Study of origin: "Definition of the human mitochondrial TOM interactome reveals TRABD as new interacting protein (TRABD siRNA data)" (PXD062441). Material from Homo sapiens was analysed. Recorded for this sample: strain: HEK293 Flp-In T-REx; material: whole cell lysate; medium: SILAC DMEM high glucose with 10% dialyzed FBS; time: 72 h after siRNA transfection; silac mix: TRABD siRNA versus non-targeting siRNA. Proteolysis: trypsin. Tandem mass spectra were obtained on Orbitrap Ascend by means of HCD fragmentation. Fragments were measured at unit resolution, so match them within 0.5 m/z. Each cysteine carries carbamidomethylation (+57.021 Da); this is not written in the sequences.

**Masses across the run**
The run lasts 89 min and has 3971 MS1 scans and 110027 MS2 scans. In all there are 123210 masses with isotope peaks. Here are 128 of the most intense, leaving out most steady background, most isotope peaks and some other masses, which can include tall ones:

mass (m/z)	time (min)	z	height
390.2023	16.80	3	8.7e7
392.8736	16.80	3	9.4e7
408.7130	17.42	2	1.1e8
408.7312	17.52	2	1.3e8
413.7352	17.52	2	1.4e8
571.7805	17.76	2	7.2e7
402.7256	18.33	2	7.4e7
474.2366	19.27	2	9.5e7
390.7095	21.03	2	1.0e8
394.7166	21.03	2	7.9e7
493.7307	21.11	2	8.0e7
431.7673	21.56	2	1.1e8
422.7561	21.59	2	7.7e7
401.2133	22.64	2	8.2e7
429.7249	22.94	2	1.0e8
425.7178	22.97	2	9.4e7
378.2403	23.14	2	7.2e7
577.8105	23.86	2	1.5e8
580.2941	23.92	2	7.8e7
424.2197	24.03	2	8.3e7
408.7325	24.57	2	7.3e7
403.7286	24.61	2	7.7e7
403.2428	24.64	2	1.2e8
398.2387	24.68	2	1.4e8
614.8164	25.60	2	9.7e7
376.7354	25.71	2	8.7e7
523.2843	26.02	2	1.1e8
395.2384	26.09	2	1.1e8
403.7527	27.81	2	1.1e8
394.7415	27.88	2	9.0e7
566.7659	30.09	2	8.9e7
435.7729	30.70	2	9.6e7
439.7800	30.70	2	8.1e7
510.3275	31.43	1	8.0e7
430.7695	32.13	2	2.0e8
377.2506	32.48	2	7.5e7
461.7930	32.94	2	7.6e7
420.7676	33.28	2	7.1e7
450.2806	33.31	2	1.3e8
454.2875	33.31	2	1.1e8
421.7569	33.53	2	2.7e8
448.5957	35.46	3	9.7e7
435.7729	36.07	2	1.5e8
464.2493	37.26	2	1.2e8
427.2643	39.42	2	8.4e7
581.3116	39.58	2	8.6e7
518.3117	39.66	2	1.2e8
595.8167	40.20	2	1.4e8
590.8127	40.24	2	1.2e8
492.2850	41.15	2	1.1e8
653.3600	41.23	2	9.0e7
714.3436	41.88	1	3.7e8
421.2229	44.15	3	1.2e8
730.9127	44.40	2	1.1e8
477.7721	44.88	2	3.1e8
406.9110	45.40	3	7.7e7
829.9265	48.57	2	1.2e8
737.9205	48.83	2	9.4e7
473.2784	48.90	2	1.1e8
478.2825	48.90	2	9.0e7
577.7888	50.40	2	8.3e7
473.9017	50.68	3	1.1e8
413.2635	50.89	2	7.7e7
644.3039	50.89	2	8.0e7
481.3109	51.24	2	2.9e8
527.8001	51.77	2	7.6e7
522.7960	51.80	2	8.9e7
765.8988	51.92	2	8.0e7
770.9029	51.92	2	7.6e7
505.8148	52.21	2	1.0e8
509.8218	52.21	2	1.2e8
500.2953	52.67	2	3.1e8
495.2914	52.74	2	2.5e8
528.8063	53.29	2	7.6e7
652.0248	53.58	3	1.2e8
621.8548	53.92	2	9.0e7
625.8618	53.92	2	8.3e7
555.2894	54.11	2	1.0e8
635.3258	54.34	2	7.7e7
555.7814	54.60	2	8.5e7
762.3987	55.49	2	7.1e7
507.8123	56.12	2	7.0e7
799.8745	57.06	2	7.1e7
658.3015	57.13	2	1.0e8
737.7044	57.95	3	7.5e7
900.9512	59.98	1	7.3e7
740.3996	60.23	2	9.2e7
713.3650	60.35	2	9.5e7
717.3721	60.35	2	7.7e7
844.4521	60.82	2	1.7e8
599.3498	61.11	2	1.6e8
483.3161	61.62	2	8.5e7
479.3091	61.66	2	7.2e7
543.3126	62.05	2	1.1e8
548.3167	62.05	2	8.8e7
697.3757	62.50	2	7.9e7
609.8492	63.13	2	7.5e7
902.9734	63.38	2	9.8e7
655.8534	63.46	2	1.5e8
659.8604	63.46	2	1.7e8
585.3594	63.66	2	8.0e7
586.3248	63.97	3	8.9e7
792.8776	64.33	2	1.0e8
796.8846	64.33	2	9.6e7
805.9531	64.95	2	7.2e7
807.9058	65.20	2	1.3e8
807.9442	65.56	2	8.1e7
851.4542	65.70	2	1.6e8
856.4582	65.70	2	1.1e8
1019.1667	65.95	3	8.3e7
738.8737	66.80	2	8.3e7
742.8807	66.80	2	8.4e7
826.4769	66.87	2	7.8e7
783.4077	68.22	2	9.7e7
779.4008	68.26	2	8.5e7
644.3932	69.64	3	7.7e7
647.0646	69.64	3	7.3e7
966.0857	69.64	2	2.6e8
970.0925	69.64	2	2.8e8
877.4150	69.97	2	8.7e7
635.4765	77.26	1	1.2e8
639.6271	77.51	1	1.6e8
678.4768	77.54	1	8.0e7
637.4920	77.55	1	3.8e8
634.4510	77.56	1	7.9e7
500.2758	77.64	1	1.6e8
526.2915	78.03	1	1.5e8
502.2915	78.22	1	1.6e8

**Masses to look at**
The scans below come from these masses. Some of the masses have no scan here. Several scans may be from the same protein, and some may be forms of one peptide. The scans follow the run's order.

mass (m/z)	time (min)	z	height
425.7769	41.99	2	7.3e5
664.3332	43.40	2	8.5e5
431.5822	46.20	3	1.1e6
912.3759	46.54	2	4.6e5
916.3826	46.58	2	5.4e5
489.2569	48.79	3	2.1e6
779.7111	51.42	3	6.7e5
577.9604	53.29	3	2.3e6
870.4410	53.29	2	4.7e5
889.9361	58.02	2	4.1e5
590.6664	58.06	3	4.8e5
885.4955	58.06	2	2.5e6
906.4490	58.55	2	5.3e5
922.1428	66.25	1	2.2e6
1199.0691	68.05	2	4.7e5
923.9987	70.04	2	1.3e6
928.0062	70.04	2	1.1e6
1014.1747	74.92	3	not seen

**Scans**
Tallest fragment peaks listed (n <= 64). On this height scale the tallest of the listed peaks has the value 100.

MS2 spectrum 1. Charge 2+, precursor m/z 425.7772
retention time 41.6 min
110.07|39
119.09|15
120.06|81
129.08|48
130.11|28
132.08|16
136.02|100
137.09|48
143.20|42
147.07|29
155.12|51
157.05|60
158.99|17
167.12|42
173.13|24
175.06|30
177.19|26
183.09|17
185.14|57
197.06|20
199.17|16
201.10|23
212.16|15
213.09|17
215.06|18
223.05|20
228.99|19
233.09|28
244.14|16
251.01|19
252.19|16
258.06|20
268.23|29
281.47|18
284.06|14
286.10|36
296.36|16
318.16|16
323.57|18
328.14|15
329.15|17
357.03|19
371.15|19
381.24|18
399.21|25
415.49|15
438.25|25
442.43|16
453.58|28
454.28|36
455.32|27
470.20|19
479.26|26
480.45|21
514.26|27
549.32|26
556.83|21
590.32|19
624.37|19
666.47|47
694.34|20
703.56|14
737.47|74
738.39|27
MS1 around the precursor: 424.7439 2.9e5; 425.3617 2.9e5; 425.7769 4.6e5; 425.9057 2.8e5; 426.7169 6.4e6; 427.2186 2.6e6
Fragment ions:
ion	m/z
y1 +K(+8.01)	155.12
y2 +L	268.23
y3 +I	381.24
y6 +ADV	666.47
y7 +A	737.47
b2 +LA	185.14
b4 +AD	371.15
b5 +V	470.20
b2-H2O	167.12
a2	157.05
y7 M+1	738.39
Candidate peptides:
1) LAADVILK(+8.01) [99%]
From: Protein CIP2A (CIP2A, Q8TCG1)

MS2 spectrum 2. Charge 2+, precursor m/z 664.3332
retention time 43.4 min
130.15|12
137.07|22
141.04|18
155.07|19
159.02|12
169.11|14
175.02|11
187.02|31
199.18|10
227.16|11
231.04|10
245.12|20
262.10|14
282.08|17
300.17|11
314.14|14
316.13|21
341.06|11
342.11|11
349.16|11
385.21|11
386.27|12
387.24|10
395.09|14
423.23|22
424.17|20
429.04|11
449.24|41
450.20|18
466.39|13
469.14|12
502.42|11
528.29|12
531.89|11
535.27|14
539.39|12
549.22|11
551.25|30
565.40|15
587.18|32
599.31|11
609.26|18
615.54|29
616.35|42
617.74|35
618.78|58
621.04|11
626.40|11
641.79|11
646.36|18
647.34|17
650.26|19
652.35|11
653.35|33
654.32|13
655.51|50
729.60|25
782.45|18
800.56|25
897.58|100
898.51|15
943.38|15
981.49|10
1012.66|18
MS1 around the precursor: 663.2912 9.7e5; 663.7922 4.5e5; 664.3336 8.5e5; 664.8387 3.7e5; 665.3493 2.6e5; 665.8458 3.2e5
Fragment ions:
ion	m/z
y1 +K(+8.01)	155.07
y3 +SV	341.06
y4 +Q	469.14
y5 +F	616.35
y6 +L	729.60
y7 +A	800.56
y8 +P	897.58
y8²⁺	449.24
y9 +D	1012.66
b2 +AD	187.02
b3 +E	316.13
b5 +DP	528.29
y1-H2O	137.07
y7-H2O	782.45
b2-H2O	169.11
a2	159.02
b6 or y5-NH3	599.31
p-H2O²⁺	655.51
y8 M+1	898.51
Candidate peptides:
1) ADEDPALFQSVK(+8.01) [99%]
From: Phosphatidylinositol transfer protein beta isoform (PITPNB, P48739)

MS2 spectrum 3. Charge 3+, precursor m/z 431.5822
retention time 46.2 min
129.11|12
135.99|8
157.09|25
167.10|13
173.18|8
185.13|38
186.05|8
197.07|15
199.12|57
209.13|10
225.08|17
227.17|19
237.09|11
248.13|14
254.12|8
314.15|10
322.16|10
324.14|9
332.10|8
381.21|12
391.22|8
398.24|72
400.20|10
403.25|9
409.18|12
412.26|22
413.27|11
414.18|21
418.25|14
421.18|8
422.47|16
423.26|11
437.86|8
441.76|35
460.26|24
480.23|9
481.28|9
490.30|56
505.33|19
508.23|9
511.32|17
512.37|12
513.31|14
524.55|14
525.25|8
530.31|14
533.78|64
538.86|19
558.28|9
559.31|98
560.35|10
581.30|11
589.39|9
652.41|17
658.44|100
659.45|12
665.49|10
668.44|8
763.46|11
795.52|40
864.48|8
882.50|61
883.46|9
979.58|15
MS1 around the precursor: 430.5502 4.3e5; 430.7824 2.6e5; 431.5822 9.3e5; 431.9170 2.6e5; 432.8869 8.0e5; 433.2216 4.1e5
Fragment ions:
ion	m/z
y1 +R(+10.01)	185.13
y2 +F	332.10
y3 +Q	460.26
y4 +V	559.31
y5 +V	658.44
y6 +H	795.52
y6²⁺	398.24
y7 +S	882.50
y7²⁺	441.76
y8 +P	979.58
y8²⁺	490.30
y9²⁺ +S	533.78
b2 +LL	227.17
y7-H2O	864.48
b2-H2O	209.13
a2	199.12
y1-H2O or y2²⁺	167.10
b3 or y2-H2O	314.15
b9²⁺ or y8-H2O²⁺	481.28
y4 M+1	560.35
y5 M+1	659.45
y7 M+1	883.46
Candidate peptides:
1) LLSPSHVVQFR(+10.01) [99%]
From: Polynucleotide 5'-hydroxyl-kinase NOL9 (NOL9, Q5SY16)

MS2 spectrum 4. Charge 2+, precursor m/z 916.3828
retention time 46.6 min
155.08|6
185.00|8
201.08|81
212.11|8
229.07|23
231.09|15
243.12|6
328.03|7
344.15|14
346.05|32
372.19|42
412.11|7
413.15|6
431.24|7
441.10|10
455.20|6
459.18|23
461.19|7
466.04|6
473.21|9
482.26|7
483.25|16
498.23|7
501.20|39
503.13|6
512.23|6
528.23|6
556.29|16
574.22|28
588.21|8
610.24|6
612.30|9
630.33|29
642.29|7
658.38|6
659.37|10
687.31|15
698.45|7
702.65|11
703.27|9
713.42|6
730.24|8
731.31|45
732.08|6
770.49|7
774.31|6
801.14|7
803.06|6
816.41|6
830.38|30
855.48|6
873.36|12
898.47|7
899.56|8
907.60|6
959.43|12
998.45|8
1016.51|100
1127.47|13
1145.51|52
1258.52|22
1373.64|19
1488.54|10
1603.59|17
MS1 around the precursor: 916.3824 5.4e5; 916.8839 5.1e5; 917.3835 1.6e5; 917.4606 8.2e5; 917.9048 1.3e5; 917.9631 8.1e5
Fragment ions:
ion	m/z
y1 +K(+8.01)	155.08
y2 +G	212.11
y3 +C	372.19
y4 +E	501.20
y5 +E	630.33
y6 +T	731.31
y7 +V	830.38
y8 +E	959.43
y9 +G	1016.51
y10 +E	1145.51
y11 +L	1258.52
y12 +D	1373.64
y13 +D	1488.54
y14 +D	1603.59
b2 +DI	229.07
b3 +D	344.15
b4 +D	459.18
b5 +D	574.22
b6 +L	687.31
b7 +E	816.41
b8 +G	873.36
y4-H2O	483.25
y5-H2O	612.30
y6-H2O	713.42
y9-H2O	998.45
y10-H2O	1127.47
b4-H2O	441.10
b5-H2O	556.29
b8-H2O	855.48
a2	201.08
a4	431.24
a6	659.37
p-H2O²⁺	907.60
Candidate peptides:
1) DIDDDLEGEVTEECGK(+8.01) [99%]
From: Poly(U)-binding-splicing factor PUF60 (PUF60, Q9UHX1)

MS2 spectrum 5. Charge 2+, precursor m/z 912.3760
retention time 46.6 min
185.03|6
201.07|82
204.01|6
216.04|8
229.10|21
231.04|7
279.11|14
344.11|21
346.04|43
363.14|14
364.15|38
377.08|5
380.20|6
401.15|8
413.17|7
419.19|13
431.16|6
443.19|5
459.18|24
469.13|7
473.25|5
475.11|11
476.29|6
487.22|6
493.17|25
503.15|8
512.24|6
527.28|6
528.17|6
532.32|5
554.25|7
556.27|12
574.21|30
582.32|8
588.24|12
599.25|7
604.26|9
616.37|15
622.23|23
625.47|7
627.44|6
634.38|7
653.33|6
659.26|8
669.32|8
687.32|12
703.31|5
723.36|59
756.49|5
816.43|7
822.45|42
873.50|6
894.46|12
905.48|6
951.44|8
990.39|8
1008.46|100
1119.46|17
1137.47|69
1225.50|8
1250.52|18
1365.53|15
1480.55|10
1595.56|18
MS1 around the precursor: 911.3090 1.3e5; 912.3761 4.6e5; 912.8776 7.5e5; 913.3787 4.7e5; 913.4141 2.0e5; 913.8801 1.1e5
Against scan 4, the neutral mass is about 8.01 Da lighter. The peaks in common include scan 4's b2, b3, b4, b5, b6, b7 and b8. Moved by the same mass: that scan's y2 to 204.01, y3 to 364.15, y4 to 493.17, y5 to 622.23, y6 to 723.36.
Fragment ions:
ion	m/z
y2 +GK	204.01
y3 +C	364.15
y4 +E	493.17
y5 +E	622.23
y6 +T	723.36
y7 +V	822.45
y8 +E	951.44
y9 +G	1008.46
y10 +E	1137.47
y11 +L	1250.52
y12 +D	1365.53
y13 +D	1480.55
y14 +D	1595.56
b2 +DI	229.10
b3 +D	344.11
b4 +D	459.18
b5 +D	574.21
b6 +L	687.32
b7 +E	816.43
b8 +G	873.50
y3-H2O	346.04
y4-H2O	475.11
y5-H2O	604.26
y9-H2O	990.39
y10-H2O	1119.46
b5-H2O	556.27
b6-H2O	669.32
a2	201.07
a4	431.16
a6	659.26
Candidate peptides:
1) DIDDDLEGEVTEECGK [99%]
From: Poly(U)-binding-splicing factor PUF60 (PUF60, Q9UHX1)

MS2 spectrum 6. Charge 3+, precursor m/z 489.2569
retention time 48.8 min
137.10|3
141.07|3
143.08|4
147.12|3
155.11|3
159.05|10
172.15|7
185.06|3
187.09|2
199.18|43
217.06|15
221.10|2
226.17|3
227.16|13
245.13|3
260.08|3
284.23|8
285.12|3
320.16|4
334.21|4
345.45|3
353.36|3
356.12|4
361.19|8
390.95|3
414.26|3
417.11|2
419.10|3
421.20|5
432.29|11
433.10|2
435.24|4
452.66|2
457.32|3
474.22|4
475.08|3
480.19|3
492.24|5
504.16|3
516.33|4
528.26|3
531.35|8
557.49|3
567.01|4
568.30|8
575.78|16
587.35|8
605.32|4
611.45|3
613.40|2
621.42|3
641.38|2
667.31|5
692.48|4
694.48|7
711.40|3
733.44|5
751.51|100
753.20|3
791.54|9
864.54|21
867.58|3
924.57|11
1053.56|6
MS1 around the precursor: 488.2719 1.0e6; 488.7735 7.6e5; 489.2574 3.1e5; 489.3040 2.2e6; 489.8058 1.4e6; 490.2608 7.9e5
Fragment ions:
ion	m/z
y1 +K(+8.01)	155.11
y2 +E	284.23
y3 +H	421.20
y4 +F	568.30
y5 +V	667.31
y7 +SL	867.58
y8 +G	924.57
y9 +E	1053.56
y10²⁺ +P	575.78
y11²⁺ +A	611.45
b2 +MI	245.13
b3²⁺ +A	159.05
y1-H2O	137.10
b2-H2O	227.16
a2	217.06
Candidate peptides:
1) MIAPEGSLVFHEK(+8.01) [99%]
From: Phosphatidylinositol transfer protein beta isoform (PITPNB, P48739)

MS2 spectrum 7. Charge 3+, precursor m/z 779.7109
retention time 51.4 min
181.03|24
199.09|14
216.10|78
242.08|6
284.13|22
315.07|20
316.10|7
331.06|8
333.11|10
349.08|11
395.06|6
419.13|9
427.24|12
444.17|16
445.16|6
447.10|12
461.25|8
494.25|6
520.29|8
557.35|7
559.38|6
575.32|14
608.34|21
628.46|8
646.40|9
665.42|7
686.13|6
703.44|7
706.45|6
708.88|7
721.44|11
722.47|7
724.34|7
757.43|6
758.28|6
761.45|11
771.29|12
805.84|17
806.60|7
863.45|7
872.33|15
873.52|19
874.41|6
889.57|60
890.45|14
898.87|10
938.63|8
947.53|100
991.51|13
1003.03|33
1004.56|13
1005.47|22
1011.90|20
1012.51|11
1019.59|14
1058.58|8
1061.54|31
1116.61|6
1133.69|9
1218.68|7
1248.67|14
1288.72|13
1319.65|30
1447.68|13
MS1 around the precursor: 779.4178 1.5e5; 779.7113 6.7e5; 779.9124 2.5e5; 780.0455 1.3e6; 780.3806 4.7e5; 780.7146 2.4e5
Fragment ions:
ion	m/z
y3 +SVK	333.11
y4 +Q	461.25
y5 +F	608.34
y6 +L	721.44
y8 +PA	889.57
y9 +D	1004.56
y10 +E	1133.69
y11 +D	1248.67
y12 +A	1319.65
y13 +K	1447.68
y13²⁺	724.34
y14²⁺ +Y	805.84
y15²⁺ +D	863.45
y16²⁺ +A	898.87
y17²⁺ +P	947.53
y18²⁺ +E	1011.90
y19²⁺ +V	1061.54
b2 +SQ	216.10
b4 +VE	444.17
b18²⁺	1003.03
y6-H2O	703.44
y17-H2O²⁺	938.63
b2-NH3	199.09
b4-NH3	427.24
b8-H2O	872.33
b4 M+1	445.16
Candidate peptides:
1) SQVEPADYKADEDPALFQSVK [99%]
From: Phosphatidylinositol transfer protein beta isoform (PITPNB, P48739)

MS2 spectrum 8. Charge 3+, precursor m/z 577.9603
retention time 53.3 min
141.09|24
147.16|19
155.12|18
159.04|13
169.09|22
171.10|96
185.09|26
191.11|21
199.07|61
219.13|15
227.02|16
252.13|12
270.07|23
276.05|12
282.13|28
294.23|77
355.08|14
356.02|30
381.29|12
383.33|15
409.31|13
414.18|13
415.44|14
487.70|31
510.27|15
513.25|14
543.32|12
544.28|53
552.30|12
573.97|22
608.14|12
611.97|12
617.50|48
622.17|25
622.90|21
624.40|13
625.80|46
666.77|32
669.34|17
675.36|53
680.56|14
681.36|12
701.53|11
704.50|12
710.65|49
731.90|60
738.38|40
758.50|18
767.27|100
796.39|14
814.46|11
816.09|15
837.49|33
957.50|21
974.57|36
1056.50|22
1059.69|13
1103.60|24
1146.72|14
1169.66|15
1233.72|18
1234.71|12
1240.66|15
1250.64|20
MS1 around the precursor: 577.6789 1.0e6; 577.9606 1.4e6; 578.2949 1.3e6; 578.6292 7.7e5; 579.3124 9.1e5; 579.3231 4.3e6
Fragment ions:
ion	m/z
y1 +K	147.16
y2 +F	294.23
y3 +D	409.31
y4 +T	510.27
y5 +N	624.40
y6 +N	738.38
y7 +V	837.49
y8 +H	974.57
y8²⁺	487.70
y9 +E	1103.60
y9²⁺	552.30
y10 +F	1250.64
y10²⁺	625.80
y11²⁺ +V	675.36
y12²⁺ +L	731.90
y13²⁺ +A	767.27
y14²⁺ +P	816.09
y14³⁺	544.28
b2 +TP	199.07
b3 +A	270.07
b4 +L	383.33
b7 +VFE	758.50
b11²⁺	611.97
y8-NH3	957.50
y9-H2O²⁺	543.32
b3-H2O	252.13
a2	171.10
Candidate peptides:
1) TPALVFEHVNNTDFK [99%]
From: Casein kinase II subunit alpha (CSNK2A1, P68400) (or a close relative)

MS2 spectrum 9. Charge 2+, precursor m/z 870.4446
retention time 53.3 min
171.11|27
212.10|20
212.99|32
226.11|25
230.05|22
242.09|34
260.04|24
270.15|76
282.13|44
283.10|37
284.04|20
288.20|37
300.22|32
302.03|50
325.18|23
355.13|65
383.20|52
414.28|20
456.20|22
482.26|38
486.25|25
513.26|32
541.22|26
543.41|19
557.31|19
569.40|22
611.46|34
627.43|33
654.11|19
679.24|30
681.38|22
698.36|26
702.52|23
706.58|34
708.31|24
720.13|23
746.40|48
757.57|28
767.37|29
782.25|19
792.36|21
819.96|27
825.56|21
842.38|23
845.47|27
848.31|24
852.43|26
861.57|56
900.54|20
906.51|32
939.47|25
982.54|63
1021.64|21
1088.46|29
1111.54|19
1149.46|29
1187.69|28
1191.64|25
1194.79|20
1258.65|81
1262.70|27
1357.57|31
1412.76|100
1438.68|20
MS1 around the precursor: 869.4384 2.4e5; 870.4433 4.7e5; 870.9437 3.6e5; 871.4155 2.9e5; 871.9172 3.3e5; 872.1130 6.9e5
Relative to scan 8, this peptide measures about 8.02 Da heavier. Recurring here: that scan's b3 and b4. Shifted by that mass: that scan's y2 to 302.03, y6 to 746.40, y7 to 845.47, y8 to 982.54, y9 to 1111.54.
Fragment ions:
ion	m/z
y2 +FK(+8.01)	302.03
y6	746.40
y7 +V	845.47
y8 +H	982.54
y9 +E	1111.54
y10 +F	1258.65
y11 +V	1357.57
y11²⁺	679.24
y14²⁺ +PAL	819.96
b3 +TPA	270.15
b4 +L	383.20
b5 +V	482.26
b13	1438.68
b13²⁺	720.13
b6-H2O	611.46
a2	171.11
a3	242.09
p-H2O²⁺	861.57
Candidate peptides:
1) TPALVFEHVNNTDFK(+8.01) [99%]
From: Casein kinase II subunit alpha (CSNK2A1, P68400) (or a close relative)

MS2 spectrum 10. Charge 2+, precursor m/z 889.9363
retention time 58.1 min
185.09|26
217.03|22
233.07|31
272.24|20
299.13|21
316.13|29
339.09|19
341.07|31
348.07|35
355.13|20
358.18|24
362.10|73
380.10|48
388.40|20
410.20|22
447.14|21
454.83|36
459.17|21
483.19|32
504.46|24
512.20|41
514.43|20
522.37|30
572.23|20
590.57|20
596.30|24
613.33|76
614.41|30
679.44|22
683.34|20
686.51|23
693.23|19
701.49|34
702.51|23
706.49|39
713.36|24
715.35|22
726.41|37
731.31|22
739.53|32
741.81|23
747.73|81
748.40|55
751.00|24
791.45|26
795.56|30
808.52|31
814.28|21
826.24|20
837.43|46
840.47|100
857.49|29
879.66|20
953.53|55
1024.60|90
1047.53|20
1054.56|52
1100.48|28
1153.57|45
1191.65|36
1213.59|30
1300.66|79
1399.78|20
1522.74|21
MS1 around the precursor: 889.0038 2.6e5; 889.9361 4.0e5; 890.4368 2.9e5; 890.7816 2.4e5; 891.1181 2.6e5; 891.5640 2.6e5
Fragment ions:
ion	m/z
y4	512.20
y5 +T	613.33
y6 +I	726.41
y7 +N	840.47
y8 +I	953.53
y9 +A	1024.60
y10 +E	1153.57
y11 +F	1300.66
y12 +V	1399.78
y14²⁺ +SE	808.52
b3 +YSE	380.10
b7	826.24
y5-NH3	596.30
b2-H2O	233.07
b3-H2O	362.10
y5 M+1	614.41
Candidate peptides:
1) YSEVFEAINITNNEK(+8.01) [99%]
From: Casein kinase II subunit alpha (CSNK2A1, P68400) (or a close relative)

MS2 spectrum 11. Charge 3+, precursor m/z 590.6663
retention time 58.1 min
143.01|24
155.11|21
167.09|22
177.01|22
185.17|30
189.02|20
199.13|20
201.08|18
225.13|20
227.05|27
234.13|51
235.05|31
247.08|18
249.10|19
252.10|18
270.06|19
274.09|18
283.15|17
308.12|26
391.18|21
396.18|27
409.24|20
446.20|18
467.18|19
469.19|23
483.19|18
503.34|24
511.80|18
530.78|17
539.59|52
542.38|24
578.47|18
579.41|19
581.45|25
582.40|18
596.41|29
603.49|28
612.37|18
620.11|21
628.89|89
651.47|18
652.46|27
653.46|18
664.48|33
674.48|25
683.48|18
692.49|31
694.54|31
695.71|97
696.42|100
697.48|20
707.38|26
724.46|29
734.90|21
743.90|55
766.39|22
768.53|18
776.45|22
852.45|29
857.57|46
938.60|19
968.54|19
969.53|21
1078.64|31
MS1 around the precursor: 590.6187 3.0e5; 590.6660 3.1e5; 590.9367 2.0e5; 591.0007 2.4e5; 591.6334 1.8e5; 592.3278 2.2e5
Fragment ions:
ion	m/z
y1 +K(+8.01)	155.11
y2 +Q	283.15
y3 +L	396.18
y4²⁺ +A	234.13
y5 +E	596.41
y6 +Q	724.46
y7 +Q	852.45
y9 +PE	1078.64
y9²⁺	539.59
y12²⁺ +PLT	695.71
y13²⁺ +P	743.90
b7	692.49
b12²⁺	652.46
y6-NH3	707.38
b7-H2O	674.48
a7	664.48
Candidate peptides:
1) LGLPPLTPEQQEALQK(+8.01) [99%]
From: Poly(U)-binding-splicing factor PUF60 (PUF60, Q9UHX1)

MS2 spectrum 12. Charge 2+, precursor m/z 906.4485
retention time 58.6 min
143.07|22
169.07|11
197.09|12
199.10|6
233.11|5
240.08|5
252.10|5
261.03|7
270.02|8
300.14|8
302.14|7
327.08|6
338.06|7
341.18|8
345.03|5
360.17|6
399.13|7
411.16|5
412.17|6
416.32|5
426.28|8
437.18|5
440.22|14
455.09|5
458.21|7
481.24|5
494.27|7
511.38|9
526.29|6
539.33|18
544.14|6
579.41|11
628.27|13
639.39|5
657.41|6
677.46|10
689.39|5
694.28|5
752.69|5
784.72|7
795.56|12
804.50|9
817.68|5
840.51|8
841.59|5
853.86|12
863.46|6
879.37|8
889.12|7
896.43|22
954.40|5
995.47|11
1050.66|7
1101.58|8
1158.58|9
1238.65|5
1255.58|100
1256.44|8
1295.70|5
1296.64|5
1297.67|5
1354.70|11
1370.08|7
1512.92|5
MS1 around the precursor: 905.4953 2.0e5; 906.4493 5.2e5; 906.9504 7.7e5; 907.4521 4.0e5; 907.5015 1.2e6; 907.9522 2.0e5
Fragment ions:
ion	m/z
y2 +FK(+8.01)	302.14
y3 +N	416.32
y4 +Y	579.41
y5 +D	694.28
y6 +T	795.56
y7 +T	896.43
y8 +V	995.47
y9 +Y	1158.58
y10 +P	1255.58
y10²⁺	628.27
y11 +V	1354.70
b3 +GIE	300.14
b5 +GT	458.21
y3-NH3	399.13
y7-NH3	879.37
y10-NH3	1238.65
b5-H2O	440.22
b6-H2O	539.33
b11-NH3	1101.58
a2	143.07
y10 M+1	1256.44
Candidate peptides:
1) GIEGTVPYVTTDYNFK(+8.01) [99%]
From: Polynucleotide 5'-hydroxyl-kinase NOL9 (NOL9, Q5SY16)

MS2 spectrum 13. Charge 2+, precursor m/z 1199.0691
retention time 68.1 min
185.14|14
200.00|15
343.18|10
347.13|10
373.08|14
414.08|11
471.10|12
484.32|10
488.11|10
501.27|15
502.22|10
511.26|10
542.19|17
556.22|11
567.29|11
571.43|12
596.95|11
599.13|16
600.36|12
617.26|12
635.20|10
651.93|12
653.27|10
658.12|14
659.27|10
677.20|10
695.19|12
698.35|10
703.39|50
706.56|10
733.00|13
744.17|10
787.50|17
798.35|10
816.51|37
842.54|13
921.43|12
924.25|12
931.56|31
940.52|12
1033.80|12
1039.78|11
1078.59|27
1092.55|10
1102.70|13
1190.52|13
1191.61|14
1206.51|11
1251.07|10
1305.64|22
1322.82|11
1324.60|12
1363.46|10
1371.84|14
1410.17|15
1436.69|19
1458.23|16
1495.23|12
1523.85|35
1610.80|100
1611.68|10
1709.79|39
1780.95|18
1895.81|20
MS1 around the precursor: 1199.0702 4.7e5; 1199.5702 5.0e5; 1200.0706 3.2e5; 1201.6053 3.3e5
Fragment ions:
ion	m/z
y1 +R(+10.01)	185.14
y6	703.39
y7 +L	816.51
y8 +D	931.56
y9 +F	1078.59
y10 +L	1191.61
y11 +N	1305.64
y11²⁺	653.27
y12 +M	1436.69
y13 +S	1523.85
y14 +S	1610.80
y15 +V	1709.79
y16 +A	1780.95
y17 +D	1895.81
b2 +AQ	200.00
b5 +SSQ	502.22
b6 +D	617.26
b8 +AV	787.50
b11 +SSM	1092.55
b12 +N	1206.51
y4-H2O	571.43
b5-H2O	484.32
y14 M+1	1611.68
Candidate peptides:
1) AQSSQDAVSSMNLFDLGGQYLR(+10.01) [99%]
From: Poly(U)-binding-splicing factor PUF60 (PUF60, Q9UHX1)

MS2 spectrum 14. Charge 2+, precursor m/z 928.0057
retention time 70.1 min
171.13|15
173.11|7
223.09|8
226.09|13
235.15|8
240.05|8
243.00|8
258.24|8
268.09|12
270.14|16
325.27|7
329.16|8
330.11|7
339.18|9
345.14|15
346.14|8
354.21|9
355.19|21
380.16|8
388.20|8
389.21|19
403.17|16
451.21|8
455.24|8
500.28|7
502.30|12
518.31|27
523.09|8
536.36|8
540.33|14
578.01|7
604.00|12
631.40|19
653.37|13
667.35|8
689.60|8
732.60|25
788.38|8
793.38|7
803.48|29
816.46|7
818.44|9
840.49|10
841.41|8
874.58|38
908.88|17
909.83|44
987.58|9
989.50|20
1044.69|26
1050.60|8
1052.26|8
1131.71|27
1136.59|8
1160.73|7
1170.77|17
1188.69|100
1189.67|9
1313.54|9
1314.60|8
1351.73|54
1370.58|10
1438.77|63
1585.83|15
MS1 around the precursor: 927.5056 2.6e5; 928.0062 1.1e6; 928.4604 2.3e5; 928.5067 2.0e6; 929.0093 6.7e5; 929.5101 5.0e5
Fragment ions:
ion	m/z
y2 +LK(+8.01)	268.09
y3 +S	355.19
y4 +Y	518.31
y5 +L	631.40
y6 +T	732.60
y7 +A	803.48
y8 +A	874.58
y9 +L	987.58
y10 +G	1044.69
y10²⁺	523.09
y11 +S	1131.71
y12 +G	1188.69
y13 +Y	1351.73
y14 +S	1438.77
y15 +F	1585.83
b2 +IG	171.13
b3 +V	270.14
b6 +FSY	667.35
y4-H2O	500.28
y12-H2O	1170.77
a4	389.21
y12 M+1	1189.67
Candidate peptides:
1) IGVFSYGSGLAATLYSLK(+8.01) [99%]
From: Hydroxymethylglutaryl-CoA synthase, cytoplasmic (HMGCS1, Q01581)

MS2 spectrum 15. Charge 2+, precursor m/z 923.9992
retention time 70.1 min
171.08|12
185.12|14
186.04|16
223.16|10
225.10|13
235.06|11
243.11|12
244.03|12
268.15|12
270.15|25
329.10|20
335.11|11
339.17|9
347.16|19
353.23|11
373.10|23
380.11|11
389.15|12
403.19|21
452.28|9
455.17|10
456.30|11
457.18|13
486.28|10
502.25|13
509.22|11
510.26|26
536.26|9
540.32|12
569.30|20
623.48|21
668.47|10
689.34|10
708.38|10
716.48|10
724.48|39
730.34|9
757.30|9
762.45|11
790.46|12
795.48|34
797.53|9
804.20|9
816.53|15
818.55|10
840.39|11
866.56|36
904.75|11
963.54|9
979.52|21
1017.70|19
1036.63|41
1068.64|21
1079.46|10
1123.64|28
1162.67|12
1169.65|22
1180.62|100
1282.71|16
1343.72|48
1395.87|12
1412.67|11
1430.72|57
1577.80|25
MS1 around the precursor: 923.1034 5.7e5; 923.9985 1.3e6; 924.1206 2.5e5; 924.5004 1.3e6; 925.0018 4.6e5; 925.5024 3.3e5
Against scan 14, this peptide measures about 8.01 Da lighter. The peaks in common include that scan's b2 and b3. Moved by the same mass: scan 14's y3 to 347.16, y4 to 510.26, y5 to 623.48, y6 to 724.48, y7 to 795.48.
Fragment ions:
ion	m/z
y3 +SLK	347.16
y4 +Y	510.26
y5 +L	623.48
y6 +T	724.48
y7 +A	795.48
y8 +A	866.56
y9 +L	979.52
y10 +G	1036.63
y11 +S	1123.64
y12 +G	1180.62
y13 +Y	1343.72
y14 +S	1430.72
y15 +F	1577.80
b2 +IG	171.08
b3 +V	270.15
y2-NH3	243.11
y12-H2O	1162.67
b5-H2O	486.28
b10-H2O	963.54
a9	840.39
Candidate peptides:
1) IGVFSYGSGLAATLYSLK [99%]
From: Hydroxymethylglutaryl-CoA synthase, cytoplasmic (HMGCS1, Q01581)

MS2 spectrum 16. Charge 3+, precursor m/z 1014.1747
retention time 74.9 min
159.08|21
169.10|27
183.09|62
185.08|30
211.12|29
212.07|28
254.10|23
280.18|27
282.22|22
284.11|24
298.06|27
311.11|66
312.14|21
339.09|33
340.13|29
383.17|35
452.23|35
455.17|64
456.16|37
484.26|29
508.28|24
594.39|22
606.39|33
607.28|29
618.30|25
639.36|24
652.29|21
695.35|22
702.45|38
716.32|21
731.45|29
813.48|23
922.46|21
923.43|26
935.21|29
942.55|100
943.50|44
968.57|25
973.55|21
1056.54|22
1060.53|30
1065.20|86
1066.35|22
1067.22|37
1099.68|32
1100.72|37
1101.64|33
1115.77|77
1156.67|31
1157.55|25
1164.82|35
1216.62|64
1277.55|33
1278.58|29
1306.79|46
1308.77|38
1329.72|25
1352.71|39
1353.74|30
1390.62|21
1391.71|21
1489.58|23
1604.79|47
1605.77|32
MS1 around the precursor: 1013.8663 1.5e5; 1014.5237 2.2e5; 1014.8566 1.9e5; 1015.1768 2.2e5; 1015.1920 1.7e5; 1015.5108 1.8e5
Fragment ions:
ion	m/z
y1 +R(+10.01)	185.08
y7	973.55
y8 +S	1060.53
y10 +GV	1216.62
y11 +L	1329.72
y13 +FQ	1604.79
y18²⁺	1065.20
y19²⁺ +T	1115.77
y20²⁺ +V	1164.82
y22²⁺ +PW	1306.79
b12	1308.77
y2-H2O	280.18
b2-H2O	183.09
b5-H2O	508.28
b6-NH3	695.35
y2 or b3-NH3	298.06
y18-NH3²⁺ or y18-H2O²⁺	1056.54
Imm-W	159.08
y13 M+1	1605.77
Candidate peptides:
1) AENNPWVTPIADQFQLGVSHVFEYIR(+10.01) [90%]
From: Ras suppressor protein 1 (RSU1, Q15404)

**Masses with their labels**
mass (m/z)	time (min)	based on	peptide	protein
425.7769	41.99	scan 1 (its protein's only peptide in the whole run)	LAADVILK(+8.01)	CIP2A (rests on one peptide)
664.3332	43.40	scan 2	ADEDPALFQSVK(+8.01)	PITPNB
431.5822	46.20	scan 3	LLSPSHVVQFR(+10.01)	NOL9
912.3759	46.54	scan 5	DIDDDLEGEVTEECGK	PUF60
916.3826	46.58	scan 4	DIDDDLEGEVTEECGK(+8.01)	PUF60
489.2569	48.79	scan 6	MIAPEGSLVFHEK(+8.01)	PITPNB
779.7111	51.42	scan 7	SQVEPADYKADEDPALFQSVK	PITPNB
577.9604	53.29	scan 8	TPALVFEHVNNTDFK	CSNK2A1 (or a close relative)
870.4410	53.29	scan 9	TPALVFEHVNNTDFK(+8.01)	CSNK2A1 (or a close relative)
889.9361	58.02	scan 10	YSEVFEAINITNNEK(+8.01)	CSNK2A1 (or a close relative)
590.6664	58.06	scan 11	LGLPPLTPEQQEALQK(+8.01)	PUF60
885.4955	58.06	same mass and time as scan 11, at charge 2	LGLPPLTPEQQEALQK(+8.01)	PUF60
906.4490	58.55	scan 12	GIEGTVPYVTTDYNFK(+8.01)	NOL9
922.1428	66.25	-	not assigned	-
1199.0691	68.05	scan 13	AQSSQDAVSSMNLFDLGGQYLR(+10.01)	PUF60
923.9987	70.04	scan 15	IGVFSYGSGLAATLYSLK	HMGCS1
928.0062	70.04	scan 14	IGVFSYGSGLAATLYSLK(+8.01)	HMGCS1
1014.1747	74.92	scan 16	AENNPWVTPIADQFQLGVSHVFEYIR(+10.01)	RSU1

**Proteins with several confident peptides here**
- Scans 2, 6 and 7: 3 peptides of Phosphatidylinositol transfer protein beta isoform (PITPNB, P48739). These scans cover residues 74-86 and 147-167 of its 271 residues.
- Scans 3 and 12: 2 peptides of Polynucleotide 5'-hydroxyl-kinase NOL9 (NOL9, Q5SY16). These scans cover residues 425-435 and 655-670 of its 702 residues.
- Scans 4, 5, 11 and 13: 3 peptides of Poly(U)-binding-splicing factor PUF60 (PUF60, Q9UHX1). These scans cover residues 54-69, 277-298 and 474-489 of its 559 residues.
- Scans 8, 9 and 10: 2 peptides of Casein kinase II subunit alpha (CSNK2A1, P68400). These scans cover residues 50-64 and 108-122 of its 391 residues. Each could also come from a close relative.